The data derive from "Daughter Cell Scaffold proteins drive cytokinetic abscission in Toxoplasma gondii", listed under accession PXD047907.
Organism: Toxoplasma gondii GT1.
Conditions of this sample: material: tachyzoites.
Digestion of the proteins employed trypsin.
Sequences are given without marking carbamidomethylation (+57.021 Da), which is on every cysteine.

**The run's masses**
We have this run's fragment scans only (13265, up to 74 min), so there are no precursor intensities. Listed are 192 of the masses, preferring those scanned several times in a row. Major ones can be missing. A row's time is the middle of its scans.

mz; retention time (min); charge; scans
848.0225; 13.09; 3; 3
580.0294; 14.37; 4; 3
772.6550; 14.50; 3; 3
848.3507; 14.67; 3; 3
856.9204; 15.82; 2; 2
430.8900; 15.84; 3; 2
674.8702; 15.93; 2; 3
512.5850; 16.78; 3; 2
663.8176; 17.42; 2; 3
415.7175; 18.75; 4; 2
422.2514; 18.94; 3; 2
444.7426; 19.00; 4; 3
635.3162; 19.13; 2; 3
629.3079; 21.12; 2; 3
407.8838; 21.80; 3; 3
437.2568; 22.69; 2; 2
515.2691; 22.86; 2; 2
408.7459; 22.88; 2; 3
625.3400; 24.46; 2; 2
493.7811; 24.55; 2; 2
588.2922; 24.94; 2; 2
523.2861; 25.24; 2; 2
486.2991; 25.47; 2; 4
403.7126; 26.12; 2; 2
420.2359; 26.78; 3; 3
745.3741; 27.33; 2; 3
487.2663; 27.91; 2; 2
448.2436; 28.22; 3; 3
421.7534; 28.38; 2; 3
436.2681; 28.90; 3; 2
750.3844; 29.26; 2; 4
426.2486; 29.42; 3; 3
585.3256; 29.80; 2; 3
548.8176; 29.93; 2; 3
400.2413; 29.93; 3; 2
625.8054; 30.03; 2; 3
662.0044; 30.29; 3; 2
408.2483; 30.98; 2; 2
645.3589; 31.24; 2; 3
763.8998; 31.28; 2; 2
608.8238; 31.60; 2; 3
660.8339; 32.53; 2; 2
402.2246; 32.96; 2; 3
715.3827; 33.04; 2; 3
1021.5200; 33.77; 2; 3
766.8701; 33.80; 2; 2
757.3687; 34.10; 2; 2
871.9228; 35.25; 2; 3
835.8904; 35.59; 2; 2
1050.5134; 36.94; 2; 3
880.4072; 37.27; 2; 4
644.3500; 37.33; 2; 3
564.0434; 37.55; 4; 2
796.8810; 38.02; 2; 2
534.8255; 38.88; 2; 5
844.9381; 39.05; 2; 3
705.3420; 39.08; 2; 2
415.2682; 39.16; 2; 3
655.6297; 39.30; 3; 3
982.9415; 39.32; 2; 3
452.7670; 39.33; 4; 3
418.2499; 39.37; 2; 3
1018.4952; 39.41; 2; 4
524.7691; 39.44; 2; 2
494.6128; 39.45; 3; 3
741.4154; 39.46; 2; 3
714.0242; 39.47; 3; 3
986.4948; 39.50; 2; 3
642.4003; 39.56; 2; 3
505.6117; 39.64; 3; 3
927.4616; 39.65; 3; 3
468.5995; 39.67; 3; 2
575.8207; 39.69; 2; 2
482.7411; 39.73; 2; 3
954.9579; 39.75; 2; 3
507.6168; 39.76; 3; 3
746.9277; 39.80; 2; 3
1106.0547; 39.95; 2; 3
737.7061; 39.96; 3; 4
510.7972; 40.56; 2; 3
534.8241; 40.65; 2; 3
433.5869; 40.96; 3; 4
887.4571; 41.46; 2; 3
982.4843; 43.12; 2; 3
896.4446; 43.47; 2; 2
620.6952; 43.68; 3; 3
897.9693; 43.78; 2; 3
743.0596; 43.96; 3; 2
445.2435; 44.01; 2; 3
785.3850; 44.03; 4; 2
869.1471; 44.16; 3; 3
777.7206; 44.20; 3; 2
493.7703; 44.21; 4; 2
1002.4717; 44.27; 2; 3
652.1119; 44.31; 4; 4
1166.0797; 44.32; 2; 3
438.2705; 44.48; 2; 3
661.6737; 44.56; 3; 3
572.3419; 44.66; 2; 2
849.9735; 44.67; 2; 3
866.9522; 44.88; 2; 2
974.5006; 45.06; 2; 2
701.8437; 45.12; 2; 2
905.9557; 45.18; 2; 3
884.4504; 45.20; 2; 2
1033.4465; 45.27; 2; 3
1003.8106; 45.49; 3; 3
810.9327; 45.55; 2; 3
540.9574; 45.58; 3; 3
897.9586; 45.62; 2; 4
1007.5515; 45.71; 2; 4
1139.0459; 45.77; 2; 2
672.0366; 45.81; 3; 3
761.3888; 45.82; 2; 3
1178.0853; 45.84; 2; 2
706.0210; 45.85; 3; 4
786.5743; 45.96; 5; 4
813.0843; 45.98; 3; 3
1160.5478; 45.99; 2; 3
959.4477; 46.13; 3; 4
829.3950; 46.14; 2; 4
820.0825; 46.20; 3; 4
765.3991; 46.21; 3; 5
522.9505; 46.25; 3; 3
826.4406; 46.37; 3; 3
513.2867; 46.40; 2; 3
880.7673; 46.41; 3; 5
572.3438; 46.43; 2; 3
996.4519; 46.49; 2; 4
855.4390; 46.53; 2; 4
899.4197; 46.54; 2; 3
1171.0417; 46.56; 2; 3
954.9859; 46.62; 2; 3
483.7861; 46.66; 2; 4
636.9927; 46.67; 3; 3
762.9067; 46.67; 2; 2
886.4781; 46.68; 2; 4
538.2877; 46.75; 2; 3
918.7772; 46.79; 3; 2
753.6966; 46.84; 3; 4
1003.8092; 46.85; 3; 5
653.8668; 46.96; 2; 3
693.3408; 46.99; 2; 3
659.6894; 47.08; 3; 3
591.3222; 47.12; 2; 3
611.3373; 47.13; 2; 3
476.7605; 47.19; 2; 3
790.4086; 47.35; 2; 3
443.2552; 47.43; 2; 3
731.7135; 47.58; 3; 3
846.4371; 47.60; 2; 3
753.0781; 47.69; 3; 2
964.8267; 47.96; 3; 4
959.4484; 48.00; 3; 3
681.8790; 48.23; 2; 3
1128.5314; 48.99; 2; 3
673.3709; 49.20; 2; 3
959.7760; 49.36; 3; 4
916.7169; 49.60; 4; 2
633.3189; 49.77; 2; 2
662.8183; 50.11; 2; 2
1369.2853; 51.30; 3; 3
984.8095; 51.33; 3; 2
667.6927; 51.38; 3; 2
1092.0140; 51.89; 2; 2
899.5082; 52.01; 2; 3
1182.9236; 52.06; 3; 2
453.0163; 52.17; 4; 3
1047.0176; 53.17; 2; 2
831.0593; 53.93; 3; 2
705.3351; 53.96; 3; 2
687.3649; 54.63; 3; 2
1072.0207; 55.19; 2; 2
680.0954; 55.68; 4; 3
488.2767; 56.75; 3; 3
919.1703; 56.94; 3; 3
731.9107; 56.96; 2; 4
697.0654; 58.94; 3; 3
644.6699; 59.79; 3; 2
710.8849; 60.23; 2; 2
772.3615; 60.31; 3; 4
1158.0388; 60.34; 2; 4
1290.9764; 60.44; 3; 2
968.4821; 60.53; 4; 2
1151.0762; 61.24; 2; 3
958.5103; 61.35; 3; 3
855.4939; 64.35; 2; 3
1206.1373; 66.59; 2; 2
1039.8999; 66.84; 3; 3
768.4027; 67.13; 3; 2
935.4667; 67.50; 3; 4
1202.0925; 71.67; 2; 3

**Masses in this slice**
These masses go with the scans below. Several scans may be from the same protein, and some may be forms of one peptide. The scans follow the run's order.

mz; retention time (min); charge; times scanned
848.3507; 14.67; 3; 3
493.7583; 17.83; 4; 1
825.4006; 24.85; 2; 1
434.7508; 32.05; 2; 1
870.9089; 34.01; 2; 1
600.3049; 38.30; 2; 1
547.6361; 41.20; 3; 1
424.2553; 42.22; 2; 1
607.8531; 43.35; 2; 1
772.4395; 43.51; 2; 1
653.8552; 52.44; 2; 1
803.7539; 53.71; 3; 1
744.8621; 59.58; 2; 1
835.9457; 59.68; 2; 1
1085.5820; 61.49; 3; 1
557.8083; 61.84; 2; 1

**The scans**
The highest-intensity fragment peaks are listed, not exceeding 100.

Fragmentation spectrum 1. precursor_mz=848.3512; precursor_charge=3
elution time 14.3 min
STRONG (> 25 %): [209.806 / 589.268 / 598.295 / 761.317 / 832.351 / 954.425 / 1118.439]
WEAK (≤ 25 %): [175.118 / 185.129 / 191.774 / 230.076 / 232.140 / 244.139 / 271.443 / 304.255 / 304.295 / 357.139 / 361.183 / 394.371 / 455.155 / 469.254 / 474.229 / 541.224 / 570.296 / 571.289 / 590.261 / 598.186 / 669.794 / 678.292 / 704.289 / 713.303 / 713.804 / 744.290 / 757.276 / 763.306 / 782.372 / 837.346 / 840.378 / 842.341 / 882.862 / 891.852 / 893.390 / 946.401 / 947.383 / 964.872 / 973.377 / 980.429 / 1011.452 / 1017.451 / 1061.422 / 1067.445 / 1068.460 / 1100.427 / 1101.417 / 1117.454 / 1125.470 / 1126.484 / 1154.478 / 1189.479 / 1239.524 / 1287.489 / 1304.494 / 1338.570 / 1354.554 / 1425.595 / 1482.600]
Annotation: none
Best candidate: unidentified

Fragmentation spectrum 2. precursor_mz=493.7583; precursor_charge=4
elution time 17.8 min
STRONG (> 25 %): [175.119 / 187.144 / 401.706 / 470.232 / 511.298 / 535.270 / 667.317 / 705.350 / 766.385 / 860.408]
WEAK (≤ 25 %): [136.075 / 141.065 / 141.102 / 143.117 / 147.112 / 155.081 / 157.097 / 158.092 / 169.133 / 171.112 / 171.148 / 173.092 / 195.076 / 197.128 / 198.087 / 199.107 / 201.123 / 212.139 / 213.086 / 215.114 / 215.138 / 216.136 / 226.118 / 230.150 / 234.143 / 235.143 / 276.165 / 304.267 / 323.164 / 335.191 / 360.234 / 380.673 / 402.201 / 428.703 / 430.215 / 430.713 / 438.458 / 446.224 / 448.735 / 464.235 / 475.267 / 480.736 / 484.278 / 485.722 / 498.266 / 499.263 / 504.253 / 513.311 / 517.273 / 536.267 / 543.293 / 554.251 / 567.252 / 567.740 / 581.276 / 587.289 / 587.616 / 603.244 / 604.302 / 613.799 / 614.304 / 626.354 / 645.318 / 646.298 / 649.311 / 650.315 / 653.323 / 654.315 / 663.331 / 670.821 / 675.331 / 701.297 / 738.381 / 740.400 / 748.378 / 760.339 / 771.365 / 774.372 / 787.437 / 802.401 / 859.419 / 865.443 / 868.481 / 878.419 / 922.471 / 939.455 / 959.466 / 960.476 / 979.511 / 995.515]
Annotation:
- 136.075: Y immonium
- 147.112: y1
- 212.139: b2-H2O
- 216.136: y2-H2O
- 230.150: b2
- 234.143: y2
- 323.164: y6-H2O^2
- 335.191: y3
- 402.201: y8-H2O^2
- 430.713: y9-H2O^2
- 446.224: y4-H2O
- 448.735: b8^2
- 464.235: y4
- 480.736: y10-NH3^2
- 498.266: b9^2
- 504.253: internal PPHTA
- 535.270: y5
- 645.318: y6-H2O
- 646.298: y6-NH3
- 663.331: y6
- 667.317: internal PPHTAY
- 860.408: y9-H2O
- 878.419: y9
- 959.466: y10-H2O
- 960.476: y10-H2O iso1
- 995.515: b9
Best candidate: TKPPHTAYVVGGTQAETSK [0.99]
Protein: WD domain, G-beta repeat-containing protein (TGGT1_311870, S7USV5)

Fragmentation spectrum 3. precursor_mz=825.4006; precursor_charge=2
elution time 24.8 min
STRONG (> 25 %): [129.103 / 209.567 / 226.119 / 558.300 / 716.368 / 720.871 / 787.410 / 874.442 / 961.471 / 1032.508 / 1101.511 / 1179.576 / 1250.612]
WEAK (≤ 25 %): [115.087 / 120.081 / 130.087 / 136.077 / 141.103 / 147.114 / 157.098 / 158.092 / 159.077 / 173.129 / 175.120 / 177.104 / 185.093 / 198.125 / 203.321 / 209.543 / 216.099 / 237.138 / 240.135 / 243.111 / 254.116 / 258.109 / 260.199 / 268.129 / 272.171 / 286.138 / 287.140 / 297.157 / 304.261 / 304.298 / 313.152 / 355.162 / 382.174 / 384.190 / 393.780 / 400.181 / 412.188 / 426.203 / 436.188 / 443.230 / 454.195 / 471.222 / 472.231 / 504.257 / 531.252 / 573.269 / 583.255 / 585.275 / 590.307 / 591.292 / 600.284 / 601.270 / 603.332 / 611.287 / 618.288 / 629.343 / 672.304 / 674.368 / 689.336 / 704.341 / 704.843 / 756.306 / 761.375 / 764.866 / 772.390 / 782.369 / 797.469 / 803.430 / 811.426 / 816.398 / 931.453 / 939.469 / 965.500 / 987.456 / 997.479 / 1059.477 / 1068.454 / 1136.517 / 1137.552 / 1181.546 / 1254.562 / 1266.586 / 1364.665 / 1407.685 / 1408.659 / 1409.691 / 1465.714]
Annotation:
- 120.081: F immonium
- 157.098: a2
- 158.092: y1-NH3
- 159.077: internal AS
- 175.120: y1
- 185.093: b2
- 216.099: internal TN
- 268.129: b3-H2O
- 286.138: b3
- 313.152: internal PTN
- 382.174: b4-H2O
- 384.190: internal PTNA
- 400.181: b4
- 443.230: y4-H2O
- 454.195: b5-NH3
- 471.222: b5
- 472.231: y10-H2O^2
- 558.300: y5
- 600.284: b6-H2O
- 601.270: b6-NH3
- 618.288: b6
- 629.343: y6
- 672.304: b7-NH3
- 689.336: b7
- 716.368: y7
- 787.410: y8
- 816.398: precursor-H2O^2
- 874.442: y9
- 961.471: y10
- 1032.508: y11
- 1179.576: y12
- 1250.612: y13
- 1364.665: y14
- 1465.714: y15
Best candidate: SPTNAFASSASAPSAQR [0.99]
Protein: Histone deacetylase HDAC5 (TGGT1_202230, S7UUG9)

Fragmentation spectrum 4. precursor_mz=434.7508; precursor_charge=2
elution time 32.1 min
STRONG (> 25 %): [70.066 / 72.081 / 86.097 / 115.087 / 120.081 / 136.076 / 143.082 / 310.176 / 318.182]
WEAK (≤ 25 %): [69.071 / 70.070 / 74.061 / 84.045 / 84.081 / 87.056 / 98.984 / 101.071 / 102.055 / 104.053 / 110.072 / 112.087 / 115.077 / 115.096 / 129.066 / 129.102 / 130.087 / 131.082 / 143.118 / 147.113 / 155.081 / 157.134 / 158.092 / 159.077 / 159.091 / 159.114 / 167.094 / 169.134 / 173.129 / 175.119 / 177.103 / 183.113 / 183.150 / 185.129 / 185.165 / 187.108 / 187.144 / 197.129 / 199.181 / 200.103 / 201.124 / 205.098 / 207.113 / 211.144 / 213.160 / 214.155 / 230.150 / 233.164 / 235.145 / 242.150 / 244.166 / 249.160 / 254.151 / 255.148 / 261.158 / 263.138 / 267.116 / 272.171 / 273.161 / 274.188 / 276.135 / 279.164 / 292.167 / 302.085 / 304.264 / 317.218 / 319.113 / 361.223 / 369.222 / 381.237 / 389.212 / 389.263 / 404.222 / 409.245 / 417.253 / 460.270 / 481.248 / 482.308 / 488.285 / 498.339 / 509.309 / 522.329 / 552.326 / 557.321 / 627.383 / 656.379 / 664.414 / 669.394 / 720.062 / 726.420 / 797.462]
Annotation:
- 72.081: V immonium
- 84.081: K-NH3 immonium
- 86.097: L/I immonium
- 101.071: internal AG-CO
- 115.087: a2
- 120.081: F immonium
- 129.066: internal AG
- 129.102: y1-H2O
- 130.087: y1-NH3
- 136.076: Y immonium
- 143.082: b2
- 147.113: y1
- 177.103: internal GF-CO
- 185.165: internal LV-CO
- 200.103: b3
- 205.098: internal GF
- 213.160: internal LV
- 233.164: internal FL-CO
- 235.145: internal VY-CO
- 261.158: internal FL
- 263.138: internal VY
- 276.135: internal AGF
- 292.167: y2-H2O
- 310.176: y2
- 318.182: internal GFL
- 409.245: y3
- 417.253: internal GFLV
- 522.329: y4
- 669.394: y5
- 726.420: y6
- 797.462: y7
Best candidate: AAGFLVYK [0.99]
Protein: Bis(5'-nucleosyl)-tetraphosphatase [asymmetrical] (TGGT1_214780, S7VZD7)

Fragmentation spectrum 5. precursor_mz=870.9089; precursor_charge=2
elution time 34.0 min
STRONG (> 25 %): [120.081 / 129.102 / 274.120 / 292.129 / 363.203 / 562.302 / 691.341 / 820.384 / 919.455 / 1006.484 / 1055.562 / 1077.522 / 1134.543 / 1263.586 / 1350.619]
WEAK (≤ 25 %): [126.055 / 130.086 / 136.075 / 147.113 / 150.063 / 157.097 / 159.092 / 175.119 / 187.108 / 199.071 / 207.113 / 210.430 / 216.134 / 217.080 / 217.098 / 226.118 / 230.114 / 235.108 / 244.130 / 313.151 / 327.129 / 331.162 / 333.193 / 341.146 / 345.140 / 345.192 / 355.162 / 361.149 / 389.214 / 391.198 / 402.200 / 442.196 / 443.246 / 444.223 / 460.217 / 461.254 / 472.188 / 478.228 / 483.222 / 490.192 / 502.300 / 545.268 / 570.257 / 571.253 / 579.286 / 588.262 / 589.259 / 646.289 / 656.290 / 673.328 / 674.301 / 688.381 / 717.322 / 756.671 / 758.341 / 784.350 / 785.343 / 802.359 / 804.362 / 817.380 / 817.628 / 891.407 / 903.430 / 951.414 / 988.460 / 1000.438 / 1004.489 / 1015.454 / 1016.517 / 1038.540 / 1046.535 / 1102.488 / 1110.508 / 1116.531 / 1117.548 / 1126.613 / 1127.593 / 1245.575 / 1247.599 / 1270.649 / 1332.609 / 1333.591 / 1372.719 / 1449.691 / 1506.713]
Annotation:
- 120.081: F immonium
- 129.102: y1-H2O
- 130.086: y1-NH3
- 147.113: y1
- 157.097: internal GV
- 159.092: W immonium
- 187.108: internal VS
- 199.071: internal SE-H2O
- 207.113: a2
- 217.080: internal SE
- 217.098: b2-H2O
- 226.118: internal SGV-H2O
- 230.114: internal TQ
- 235.108: b2
- 244.130: internal SGV
- 274.120: b3-H2O
- 292.129: b3
- 331.162: internal SGVS
- 333.193: y2
- 345.140: internal SEGA
- 363.203: a4
- 391.198: b4
- 444.223: y3-NH3
- 460.217: b5-H2O
- 461.254: y3
- 478.228: b5
- 545.268: y4-NH3
- 562.302: y4
- 589.259: b6-H2O
- 646.289: b7-H2O
- 673.328: y5-H2O
- 691.341: y5
- 717.322: b8-H2O
- 820.384: y6
- 903.430: b10-H2O
- 919.455: y7
- 1006.484: y8
- 1077.522: y9
- 1116.531: y10-H2O
- 1134.543: y10
- 1245.575: y11-H2O
- 1263.586: y11
- 1332.609: y12-H2O
- 1333.591: y12-NH3
- 1350.619: y12
- 1449.691: y13
- 1506.713: y14
Best candidate: FSGVSEGASVEETQWK [0.99]
Protein: WD domain, G-beta repeat-containing protein (TGGT1_311870, S7USV5)
Apparently also in the isolation window: AAVDDGSAPNGVWIGGQK/2 at m/z 871.43, with y4 389.214, y5 502.300, y6 688.381, b9 784.350, y10 1055.562, y13 1270.649

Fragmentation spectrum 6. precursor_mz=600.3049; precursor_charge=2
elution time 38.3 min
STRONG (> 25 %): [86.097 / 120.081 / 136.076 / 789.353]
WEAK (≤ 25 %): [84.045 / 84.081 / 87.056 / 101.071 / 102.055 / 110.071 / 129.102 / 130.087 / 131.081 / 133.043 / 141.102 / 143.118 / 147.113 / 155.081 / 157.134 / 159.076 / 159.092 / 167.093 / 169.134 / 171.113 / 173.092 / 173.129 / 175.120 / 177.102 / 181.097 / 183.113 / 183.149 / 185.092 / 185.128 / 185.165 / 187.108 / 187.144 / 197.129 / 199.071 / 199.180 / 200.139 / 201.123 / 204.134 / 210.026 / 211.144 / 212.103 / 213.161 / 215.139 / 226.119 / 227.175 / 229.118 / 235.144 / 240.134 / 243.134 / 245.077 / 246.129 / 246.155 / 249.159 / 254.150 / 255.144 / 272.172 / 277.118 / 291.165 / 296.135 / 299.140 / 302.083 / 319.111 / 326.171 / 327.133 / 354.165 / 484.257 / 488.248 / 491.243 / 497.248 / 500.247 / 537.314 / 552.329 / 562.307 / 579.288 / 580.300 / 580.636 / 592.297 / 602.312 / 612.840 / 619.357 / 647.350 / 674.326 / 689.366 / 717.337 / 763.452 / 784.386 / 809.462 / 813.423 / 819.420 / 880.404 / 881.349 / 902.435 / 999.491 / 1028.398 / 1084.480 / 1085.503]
Annotation:
- 84.045: E-H2O immonium
- 86.097: L/I immonium
- 102.055: E immonium
- 159.092: W immonium
- 173.129: a2
- 175.120: y1
- 183.113: b2-H2O
- 201.123: b2
- 255.144: y2-NH3
- 272.172: y2
- 326.171: internal PLD
- 488.248: y4
- 491.243: y8-H2O^2
- 500.247: y8^2
- 674.326: y5
- 789.353: y6
- 902.435: y7
- 999.491: y8
Best candidate: SIPLDWSEPR [0.99]
Protein: Phosphatidylinositol 3-and 4-kinase (TGGT1_276170, S7VW73)

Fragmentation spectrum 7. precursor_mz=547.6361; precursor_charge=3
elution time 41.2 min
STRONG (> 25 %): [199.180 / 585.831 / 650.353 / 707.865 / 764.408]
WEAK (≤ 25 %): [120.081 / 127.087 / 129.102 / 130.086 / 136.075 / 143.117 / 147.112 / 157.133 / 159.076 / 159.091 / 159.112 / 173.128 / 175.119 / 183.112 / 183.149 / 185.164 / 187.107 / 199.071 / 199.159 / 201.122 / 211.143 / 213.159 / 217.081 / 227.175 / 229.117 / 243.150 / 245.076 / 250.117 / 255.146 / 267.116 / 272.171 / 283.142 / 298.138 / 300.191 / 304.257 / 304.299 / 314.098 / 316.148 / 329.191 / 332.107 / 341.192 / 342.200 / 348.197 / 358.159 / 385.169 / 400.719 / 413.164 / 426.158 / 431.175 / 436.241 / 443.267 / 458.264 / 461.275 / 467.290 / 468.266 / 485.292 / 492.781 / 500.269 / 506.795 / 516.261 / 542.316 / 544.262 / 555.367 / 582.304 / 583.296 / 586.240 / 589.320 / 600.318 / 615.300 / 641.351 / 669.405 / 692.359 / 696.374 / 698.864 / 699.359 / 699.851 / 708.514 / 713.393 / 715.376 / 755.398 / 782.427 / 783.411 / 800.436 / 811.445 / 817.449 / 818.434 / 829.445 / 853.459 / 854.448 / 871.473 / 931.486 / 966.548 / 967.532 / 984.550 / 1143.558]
Annotation:
- 159.076: internal AS
- 159.112: internal SV-CO
- 173.128: internal SL-CO
- 175.119: y1
- 183.112: internal SL-H2O
- 185.164: internal VL-CO
- 187.107: internal SV
- 199.071: internal ES-H2O
- 199.180: a2
- 201.122: internal SL
- 213.159: internal VL
- 217.081: internal ES
- 227.175: b2
- 229.117: internal LD
- 243.150: y4^2
- 245.076: internal DE
- 255.146: y2-NH3
- 272.171: y2
- 298.138: internal ESV-H2O
- 300.191: internal SVL
- 314.098: internal DES-H2O
- 316.148: internal ESV
- 332.107: internal DES
- 342.200: b3
- 348.197: y6-H2O^2
- 358.159: internal LDE
- 400.719: y7^2
- 431.175: internal DESV
- 436.241: y8^2
- 468.266: y4-NH3
- 485.292: y4
- 492.781: y9^2
- 542.316: y10^2
- 582.304: y5-H2O
- 583.296: y5-NH3
- 585.831: y11^2
- 600.318: y5
- 641.351: y12-H2O^2
- 650.353: y12^2
- 696.374: y6-NH3
- 698.864: y13-H2O^2
- 699.359: y13-NH3^2
- 707.865: y13^2
- 755.398: y14-H2O^2
- 764.408: y14^2
- 782.427: y7-H2O
- 783.411: y7-NH3
- 800.436: y7
- 853.459: y8-H2O
- 854.448: y8-NH3
- 871.473: y8
- 966.548: y9-H2O
- 967.532: y9-NH3
- 984.550: y9
Best candidate: LLDESVLASLDGRPR [0.99]
Protein: Phosphatidylinositol 3-and 4-kinase (TGGT1_276170, S7VW73)

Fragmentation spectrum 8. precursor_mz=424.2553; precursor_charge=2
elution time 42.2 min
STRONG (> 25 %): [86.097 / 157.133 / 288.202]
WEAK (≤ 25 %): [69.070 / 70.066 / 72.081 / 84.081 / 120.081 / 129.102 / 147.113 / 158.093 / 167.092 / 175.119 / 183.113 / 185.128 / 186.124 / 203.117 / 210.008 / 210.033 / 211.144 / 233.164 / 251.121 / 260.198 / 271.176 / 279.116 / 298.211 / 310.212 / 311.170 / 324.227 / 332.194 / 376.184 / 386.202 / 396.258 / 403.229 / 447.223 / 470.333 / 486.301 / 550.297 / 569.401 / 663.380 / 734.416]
Annotation:
- 86.097: L/I immonium
- 120.081: F immonium
- 157.133: a2
- 158.093: y1-NH3
- 175.119: y1
- 185.128: b2
- 271.176: y2-NH3
- 288.202: y2
- 298.211: b3
- 332.194: y5^2
- 376.184: internal LFD
- 386.202: y3-NH3
- 403.229: y3
- 447.223: internal ALFD
- 550.297: y4
- 663.380: y5
- 734.416: y6
Best candidate: IALFDIR [0.99]
Protein: Phosphatidylinositol 3-and 4-kinase (TGGT1_276170, S7VW73)

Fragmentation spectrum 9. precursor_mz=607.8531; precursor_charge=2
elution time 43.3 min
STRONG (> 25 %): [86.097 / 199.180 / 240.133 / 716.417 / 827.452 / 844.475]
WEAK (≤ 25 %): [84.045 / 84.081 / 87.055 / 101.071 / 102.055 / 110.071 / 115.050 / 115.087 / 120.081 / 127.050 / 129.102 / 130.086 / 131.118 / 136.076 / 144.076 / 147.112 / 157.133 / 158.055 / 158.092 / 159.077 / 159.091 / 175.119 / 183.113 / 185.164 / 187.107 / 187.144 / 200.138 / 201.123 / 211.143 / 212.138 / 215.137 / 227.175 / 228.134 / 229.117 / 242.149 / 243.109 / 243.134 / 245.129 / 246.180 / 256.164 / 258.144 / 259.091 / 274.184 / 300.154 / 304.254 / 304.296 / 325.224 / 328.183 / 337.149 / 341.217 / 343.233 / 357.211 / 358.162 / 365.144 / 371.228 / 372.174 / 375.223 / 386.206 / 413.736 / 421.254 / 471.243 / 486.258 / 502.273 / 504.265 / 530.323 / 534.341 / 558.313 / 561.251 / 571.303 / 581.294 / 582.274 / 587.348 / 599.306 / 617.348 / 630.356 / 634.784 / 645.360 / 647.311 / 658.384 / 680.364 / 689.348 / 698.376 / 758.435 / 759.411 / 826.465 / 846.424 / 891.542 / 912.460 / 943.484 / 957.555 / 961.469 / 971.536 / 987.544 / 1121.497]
Annotation:
- 84.045: E-H2O immonium
- 84.081: K-NH3 immonium
- 86.097: L/I immonium
- 101.071: Q immonium
- 102.055: E immonium
- 127.050: b2-H2O
- 129.102: y1-H2O
- 130.086: y1-NH3
- 147.112: y1
- 183.113: internal SL-H2O
- 199.180: internal LI-CO
- 200.138: internal QV-CO
- 201.123: internal SL
- 215.137: internal IE-CO
- 227.175: internal LI
- 228.134: internal QV
- 229.117: internal EV
- 240.133: b3-H2O
- 242.149: internal IQ
- 243.134: internal IE
- 246.180: y2
- 258.144: b3
- 259.091: internal EE
- 341.217: internal IQV
- 343.233: a4
- 357.211: y3-H2O
- 358.162: internal EEV
- 371.228: b4
- 372.174: internal IEE
- 375.223: y3
- 413.736: y7-H2O^2
- 471.243: internal VIEE
- 486.258: y4-H2O
- 504.265: y4
- 617.348: y5
- 716.417: y6
- 826.465: y7-H2O
- 827.452: y7-NH3
- 844.475: y7
- 957.555: y8
Best candidate: GSLIQVIEEVK [0.99]
Protein: Phosphatidylinositol 3-and 4-kinase (TGGT1_276170, S7VW73)

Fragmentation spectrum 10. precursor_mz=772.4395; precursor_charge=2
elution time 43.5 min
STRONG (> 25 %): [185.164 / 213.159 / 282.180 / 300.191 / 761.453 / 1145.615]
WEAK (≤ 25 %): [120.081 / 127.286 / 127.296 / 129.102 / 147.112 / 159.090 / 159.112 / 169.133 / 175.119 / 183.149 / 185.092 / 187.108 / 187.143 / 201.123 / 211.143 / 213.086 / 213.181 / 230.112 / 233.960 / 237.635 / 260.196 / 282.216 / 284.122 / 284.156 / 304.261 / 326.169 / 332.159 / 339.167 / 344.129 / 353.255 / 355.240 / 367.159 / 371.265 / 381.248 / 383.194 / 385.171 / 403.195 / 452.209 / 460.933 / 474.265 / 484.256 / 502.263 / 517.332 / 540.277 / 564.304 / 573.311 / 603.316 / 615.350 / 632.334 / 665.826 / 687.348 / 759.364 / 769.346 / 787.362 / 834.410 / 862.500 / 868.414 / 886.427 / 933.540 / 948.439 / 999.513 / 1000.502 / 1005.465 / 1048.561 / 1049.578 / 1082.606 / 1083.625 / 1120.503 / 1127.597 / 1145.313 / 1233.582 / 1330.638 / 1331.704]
Annotation:
- 120.081: F immonium
- 129.102: y1-H2O
- 147.112: y1
- 159.112: internal SV-CO
- 185.092: internal PD-CO
- 185.164: a2
- 187.108: internal SV
- 201.123: internal LS
- 213.086: internal PD
- 213.159: b2
- 260.196: y2
- 282.180: b3-H2O
- 284.122: internal PDA
- 300.191: b3
- 332.159: internal PFS
- 381.248: b4-H2O
- 383.194: internal VPDA
- 385.171: internal PDAT
- 403.195: internal PFSA
- 502.263: internal PFSAV
- 517.332: y5
- 564.304: y11-H2O^2
- 573.311: y11^2
- 615.350: internal PFSAVI
- 761.453: y7
- 862.500: y8
- 933.540: y9
- 1048.561: y10
- 1127.597: y11-H2O
- 1145.615: y11
- 1331.704: y13
Best candidate: VLSVPDATPFSAVIK [0.99]
Protein: Ubiquitin-fold modifier 1 (TGGT1_311110, A0A125YFZ1)

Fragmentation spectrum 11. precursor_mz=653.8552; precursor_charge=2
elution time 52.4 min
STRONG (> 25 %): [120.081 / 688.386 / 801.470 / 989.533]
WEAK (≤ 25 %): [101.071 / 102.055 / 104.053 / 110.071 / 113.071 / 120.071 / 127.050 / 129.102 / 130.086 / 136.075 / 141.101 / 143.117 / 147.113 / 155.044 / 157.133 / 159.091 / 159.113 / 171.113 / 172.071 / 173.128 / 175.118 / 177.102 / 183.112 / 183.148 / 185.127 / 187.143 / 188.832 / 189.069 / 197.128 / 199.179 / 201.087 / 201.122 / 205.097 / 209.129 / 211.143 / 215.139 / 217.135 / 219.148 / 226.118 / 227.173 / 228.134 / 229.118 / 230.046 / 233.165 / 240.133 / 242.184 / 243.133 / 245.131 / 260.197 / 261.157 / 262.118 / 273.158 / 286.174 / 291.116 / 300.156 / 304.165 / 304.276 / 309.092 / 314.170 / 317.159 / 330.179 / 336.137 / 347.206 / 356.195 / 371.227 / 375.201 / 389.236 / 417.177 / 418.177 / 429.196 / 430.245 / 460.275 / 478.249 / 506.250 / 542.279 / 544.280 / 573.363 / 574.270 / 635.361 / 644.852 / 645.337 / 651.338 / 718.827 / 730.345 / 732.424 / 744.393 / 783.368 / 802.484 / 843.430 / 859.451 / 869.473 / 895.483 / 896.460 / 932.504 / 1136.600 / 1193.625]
Annotation:
- 102.055: E immonium
- 104.053: M immonium
- 120.081: F immonium
- 129.102: y1-H2O
- 130.086: y1-NH3
- 143.117: a2
- 147.113: y1
- 157.133: internal LA-CO
- 171.113: b2
- 177.102: internal GF-CO
- 185.127: internal LA
- 189.069: internal GM
- 201.087: internal AE
- 201.122: internal LD-CO
- 205.097: internal GF
- 215.139: internal EL-CO
- 217.135: internal ML-CO
- 229.118: internal LD
- 242.184: y2-H2O
- 243.133: internal EL
- 245.131: internal ML
- 260.197: y2
- 262.118: internal GFG
- 300.156: internal DLA
- 314.170: internal LAE
- 336.137: internal FGM
- 347.206: a4
- 371.227: y3-H2O
- 375.201: b4
- 389.236: y3
- 417.177: internal GMLD
- 429.196: internal DLAE
- 460.275: y4
- 573.363: y5
- 644.852: precursor-H2O^2
- 645.337: precursor-NH3^2
- 688.386: y6
- 801.470: y7
- 932.504: y8
- 989.533: y9
- 1136.600: y10
- 1193.625: y11
Best candidate: LGFGMLDLAELK [0.99]
Protein: Phosphatidylinositol 3-and 4-kinase (TGGT1_276170, S7VW73)

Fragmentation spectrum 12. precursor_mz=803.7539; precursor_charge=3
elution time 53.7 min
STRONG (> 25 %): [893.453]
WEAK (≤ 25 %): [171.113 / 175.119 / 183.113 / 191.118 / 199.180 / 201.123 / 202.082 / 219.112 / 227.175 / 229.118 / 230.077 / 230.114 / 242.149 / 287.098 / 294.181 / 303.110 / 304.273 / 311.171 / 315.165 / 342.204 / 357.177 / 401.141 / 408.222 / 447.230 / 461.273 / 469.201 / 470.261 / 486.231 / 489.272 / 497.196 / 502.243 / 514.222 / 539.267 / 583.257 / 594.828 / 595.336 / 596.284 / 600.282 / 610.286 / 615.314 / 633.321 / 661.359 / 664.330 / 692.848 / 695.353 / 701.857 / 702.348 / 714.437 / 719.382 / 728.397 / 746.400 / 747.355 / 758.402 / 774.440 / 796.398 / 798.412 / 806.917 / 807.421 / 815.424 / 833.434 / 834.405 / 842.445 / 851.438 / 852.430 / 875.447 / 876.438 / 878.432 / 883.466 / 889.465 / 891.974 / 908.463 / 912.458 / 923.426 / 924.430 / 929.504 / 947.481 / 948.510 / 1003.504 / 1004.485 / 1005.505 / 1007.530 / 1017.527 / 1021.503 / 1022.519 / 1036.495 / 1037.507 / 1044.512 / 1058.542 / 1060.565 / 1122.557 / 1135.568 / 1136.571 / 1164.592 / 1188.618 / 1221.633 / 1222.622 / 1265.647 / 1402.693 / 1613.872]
Annotation:
- 175.119: y1
- 202.082: a2
- 230.077: b2
- 287.098: b3
- 315.165: internal SLN
- 357.177: internal QDI
- 401.141: b4
- 486.231: a5
- 489.272: y4
- 497.196: b5-NH3
- 514.222: b5
- 610.286: b6-NH3
- 633.321: y11^2
- 661.359: y6
- 692.848: y12-H2O^2
- 701.857: y12^2
- 758.402: y13^2
- 774.440: y7
- 798.412: y14-NH3^2
- 806.917: y14^2
- 807.421: y14^2 iso1
- 833.434: y15-H2O^2
- 842.445: y15^2
- 876.438: b9-H2O
- 883.466: y16-NH3^2
- 889.465: y8
- 891.974: y16^2
- 948.510: y17^2
- 1004.485: b19^2
- 1007.530: b10
- 1017.527: y9
- 1164.592: y10
- 1265.647: y11
- 1402.693: y12
Best candidate: NDGNILVAPLHTFQDITASLNR [0.99]
Protein: Phosphatidylinositol 3-and 4-kinase (TGGT1_276170, S7VW73)
Apparently also in the isolation window: LLDFGSLSNLQVTQPTVGMNFK/3 at m/z 803.75, with b2 227.175, y2 294.181, y3 408.222, y5 596.284, y6 695.353, b7 746.400, y7 796.398, y8 893.453, b9 947.481, y9 1021.503, b10 1060.565, y10 1122.557, b11 1188.618

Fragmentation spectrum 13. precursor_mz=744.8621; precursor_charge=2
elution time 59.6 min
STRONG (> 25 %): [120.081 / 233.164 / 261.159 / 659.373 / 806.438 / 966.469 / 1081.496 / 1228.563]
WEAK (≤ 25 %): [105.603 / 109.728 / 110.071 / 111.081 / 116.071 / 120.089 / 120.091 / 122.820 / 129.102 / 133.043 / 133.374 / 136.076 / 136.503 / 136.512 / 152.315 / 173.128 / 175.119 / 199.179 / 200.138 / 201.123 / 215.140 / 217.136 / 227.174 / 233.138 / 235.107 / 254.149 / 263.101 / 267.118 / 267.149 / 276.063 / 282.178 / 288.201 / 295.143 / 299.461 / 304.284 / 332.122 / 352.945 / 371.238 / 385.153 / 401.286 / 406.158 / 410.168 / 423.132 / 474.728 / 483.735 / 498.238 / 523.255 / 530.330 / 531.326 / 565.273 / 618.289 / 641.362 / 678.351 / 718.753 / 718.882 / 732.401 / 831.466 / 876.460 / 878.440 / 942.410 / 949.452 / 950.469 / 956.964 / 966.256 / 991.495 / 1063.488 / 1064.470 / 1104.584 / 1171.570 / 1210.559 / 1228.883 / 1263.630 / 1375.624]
Annotation:
- 120.081: F immonium
- 133.043: C(cam) immonium
- 175.119: y1
- 199.179: internal LL-CO
- 227.174: internal LL
- 233.164: a2
- 235.107: internal FD-CO
- 261.159: b2
- 263.101: internal FD
- 267.149: internal FF-CO
- 276.063: internal DC
- 288.201: y2
- 295.143: internal FF
- 401.286: y3
- 406.158: internal FEE
- 410.168: internal FFD
- 423.132: internal FDC
- 474.728: y7-H2O^2
- 483.735: y7^2
- 523.255: b4
- 530.330: y4
- 641.362: y5-H2O
- 659.373: y5
- 806.438: y6
- 949.452: y7-NH3
- 966.469: y7
- 1063.488: y8-H2O
- 1064.470: y8-NH3
- 1081.496: y8
- 1210.559: y9-H2O
- 1228.563: y9
- 1375.624: y10
Best candidate: LFFDCFEELLR [0.99]
Protein: Phosphatidylinositol 3-and 4-kinase (TGGT1_276170, S7VW73)

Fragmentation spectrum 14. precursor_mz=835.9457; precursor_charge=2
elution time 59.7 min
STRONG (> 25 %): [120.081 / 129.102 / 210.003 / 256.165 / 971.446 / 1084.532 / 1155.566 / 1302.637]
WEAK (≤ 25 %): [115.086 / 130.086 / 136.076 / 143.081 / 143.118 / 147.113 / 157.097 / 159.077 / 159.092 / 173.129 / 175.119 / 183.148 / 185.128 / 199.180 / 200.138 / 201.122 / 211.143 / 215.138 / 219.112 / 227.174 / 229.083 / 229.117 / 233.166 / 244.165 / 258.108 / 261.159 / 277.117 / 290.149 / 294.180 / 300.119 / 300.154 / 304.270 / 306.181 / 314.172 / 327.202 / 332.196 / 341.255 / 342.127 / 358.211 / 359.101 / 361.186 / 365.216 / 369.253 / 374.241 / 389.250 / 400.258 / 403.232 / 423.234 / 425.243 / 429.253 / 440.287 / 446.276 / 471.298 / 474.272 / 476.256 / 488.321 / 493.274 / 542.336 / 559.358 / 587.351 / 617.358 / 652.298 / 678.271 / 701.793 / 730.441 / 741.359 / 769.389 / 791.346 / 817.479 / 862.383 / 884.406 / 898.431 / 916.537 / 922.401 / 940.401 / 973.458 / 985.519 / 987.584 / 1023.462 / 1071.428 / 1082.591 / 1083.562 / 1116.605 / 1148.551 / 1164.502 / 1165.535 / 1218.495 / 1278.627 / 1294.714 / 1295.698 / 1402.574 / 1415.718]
Annotation:
- 115.086: a2
- 120.081: F immonium
- 129.102: y1-H2O
- 130.086: y1-NH3
- 143.081: b2
- 147.113: y1
- 256.165: b3
- 294.180: y2
- 332.196: internal LFA
- 341.255: a4
- 365.216: y3
- 369.253: b4
- 374.241: internal ILF
- 476.256: y4-NH3
- 493.274: y4
- 559.358: a6
- 587.351: b6
- 769.389: y6
- 884.406: y7
- 971.446: y8
- 1084.532: y9
- 1155.566: y10
- 1302.637: y11
- 1415.718: y12
Best candidate: AAILFALSDFEQAFK [0.99]
Protein: PCI domain-containing protein (TGGT1_264220, S7UXK5)

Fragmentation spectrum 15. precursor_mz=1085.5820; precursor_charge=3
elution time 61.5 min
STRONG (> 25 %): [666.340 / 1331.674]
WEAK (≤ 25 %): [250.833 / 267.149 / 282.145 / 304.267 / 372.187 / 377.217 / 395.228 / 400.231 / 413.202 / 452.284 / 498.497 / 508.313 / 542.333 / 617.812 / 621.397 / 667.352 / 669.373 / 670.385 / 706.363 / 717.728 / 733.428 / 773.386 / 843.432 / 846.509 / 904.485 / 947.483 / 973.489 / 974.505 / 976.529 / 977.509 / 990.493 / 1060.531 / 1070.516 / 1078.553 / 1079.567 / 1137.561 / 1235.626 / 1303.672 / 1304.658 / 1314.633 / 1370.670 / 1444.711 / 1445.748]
Annotation:
- 282.145: internal PPS
- 395.228: internal PPSL
- 400.231: y3
- 452.284: internal PLLQ
- 508.313: internal PPSLL
- 542.333: b5
- 617.812: y11^2
- 621.397: internal PPSLLI
- 666.340: y12^2
- 669.373: y6
- 670.385: b6
- 843.432: y8
- 904.485: b8
- 973.489: y9-NH3
- 974.505: b9-NH3
- 976.529: y18^2
- 990.493: y9
- 1060.531: b10-H2O
- 1078.553: b10
- 1079.567: precursor-H2O^3
- 1137.561: y10
- 1303.672: b12
- 1314.633: y12-NH3
- 1331.674: y12
Best candidate: FAPLLQYASSPQPPSLLIPPFFSSPATPQR [0.90]
Protein: Uncharacterized protein (TGGT1_226890, S7WD02)

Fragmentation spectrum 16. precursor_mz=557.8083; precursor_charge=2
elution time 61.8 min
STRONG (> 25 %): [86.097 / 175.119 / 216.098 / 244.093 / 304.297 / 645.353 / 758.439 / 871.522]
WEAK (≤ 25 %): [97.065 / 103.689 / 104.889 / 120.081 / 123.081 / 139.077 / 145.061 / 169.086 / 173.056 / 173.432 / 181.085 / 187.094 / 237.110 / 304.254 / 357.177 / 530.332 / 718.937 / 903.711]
Annotation: none
Best candidate: no confident match

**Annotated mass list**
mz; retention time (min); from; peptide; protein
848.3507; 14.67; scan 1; unknown; -
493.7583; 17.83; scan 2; TKPPHTAYVVGGTQAETSK; WD domain, G-beta repeat-containing protein (S7USV5)
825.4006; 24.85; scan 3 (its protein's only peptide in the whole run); SPTNAFASSASAPSAQR; Histone deacetylase HDAC5 (S7UUG9) (rests on one peptide)
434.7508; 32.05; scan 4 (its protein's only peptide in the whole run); AAGFLVYK; Bis(5'-nucleosyl)-tetraphosphatase [asymmetrical] (S7VZD7) (rests on one peptide)
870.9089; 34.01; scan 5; FSGVSEGASVEETQWK; WD domain, G-beta repeat-containing protein (S7USV5)
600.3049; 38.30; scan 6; SIPLDWSEPR; Phosphatidylinositol 3-and 4-kinase (S7VW73)
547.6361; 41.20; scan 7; LLDESVLASLDGRPR; Phosphatidylinositol 3-and 4-kinase (S7VW73)
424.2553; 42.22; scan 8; IALFDIR; Phosphatidylinositol 3-and 4-kinase (S7VW73)
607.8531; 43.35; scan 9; GSLIQVIEEVK; Phosphatidylinositol 3-and 4-kinase (S7VW73)
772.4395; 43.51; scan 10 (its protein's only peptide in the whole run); VLSVPDATPFSAVIK; Ubiquitin-fold modifier 1 (A0A125YFZ1) (rests on one peptide)
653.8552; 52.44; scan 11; LGFGMLDLAELK; Phosphatidylinositol 3-and 4-kinase (S7VW73)
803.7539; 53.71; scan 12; NDGNILVAPLHTFQDITASLNR; Phosphatidylinositol 3-and 4-kinase (S7VW73)
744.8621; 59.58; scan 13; LFFDCFEELLR; Phosphatidylinositol 3-and 4-kinase (S7VW73)
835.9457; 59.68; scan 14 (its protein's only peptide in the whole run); AAILFALSDFEQAFK; PCI domain-containing protein (S7UXK5) (rests on one peptide)
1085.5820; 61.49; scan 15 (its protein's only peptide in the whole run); FAPLLQYASSPQPPSLLIPPFFSSPATPQR; Uncharacterized protein (S7WD02) (rests on one peptide)
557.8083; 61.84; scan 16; unknown; -

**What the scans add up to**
- Scans 2 and 5: 2 peptides of WD domain, G-beta repeat-containing protein (TGGT1_311870, S7USV5). These scans cover residues 153-171 and 336-351 of its 535 residues.
- Scans 6, 7, 8, 9, 11, 12 and 13: 7 peptides of Phosphatidylinositol 3-and 4-kinase (TGGT1_276170, S7VW73). These scans cover residues 139-149, 319-325, 332-353, 555-581, 1133-1142 and 1146-1156 of its 1228 residues.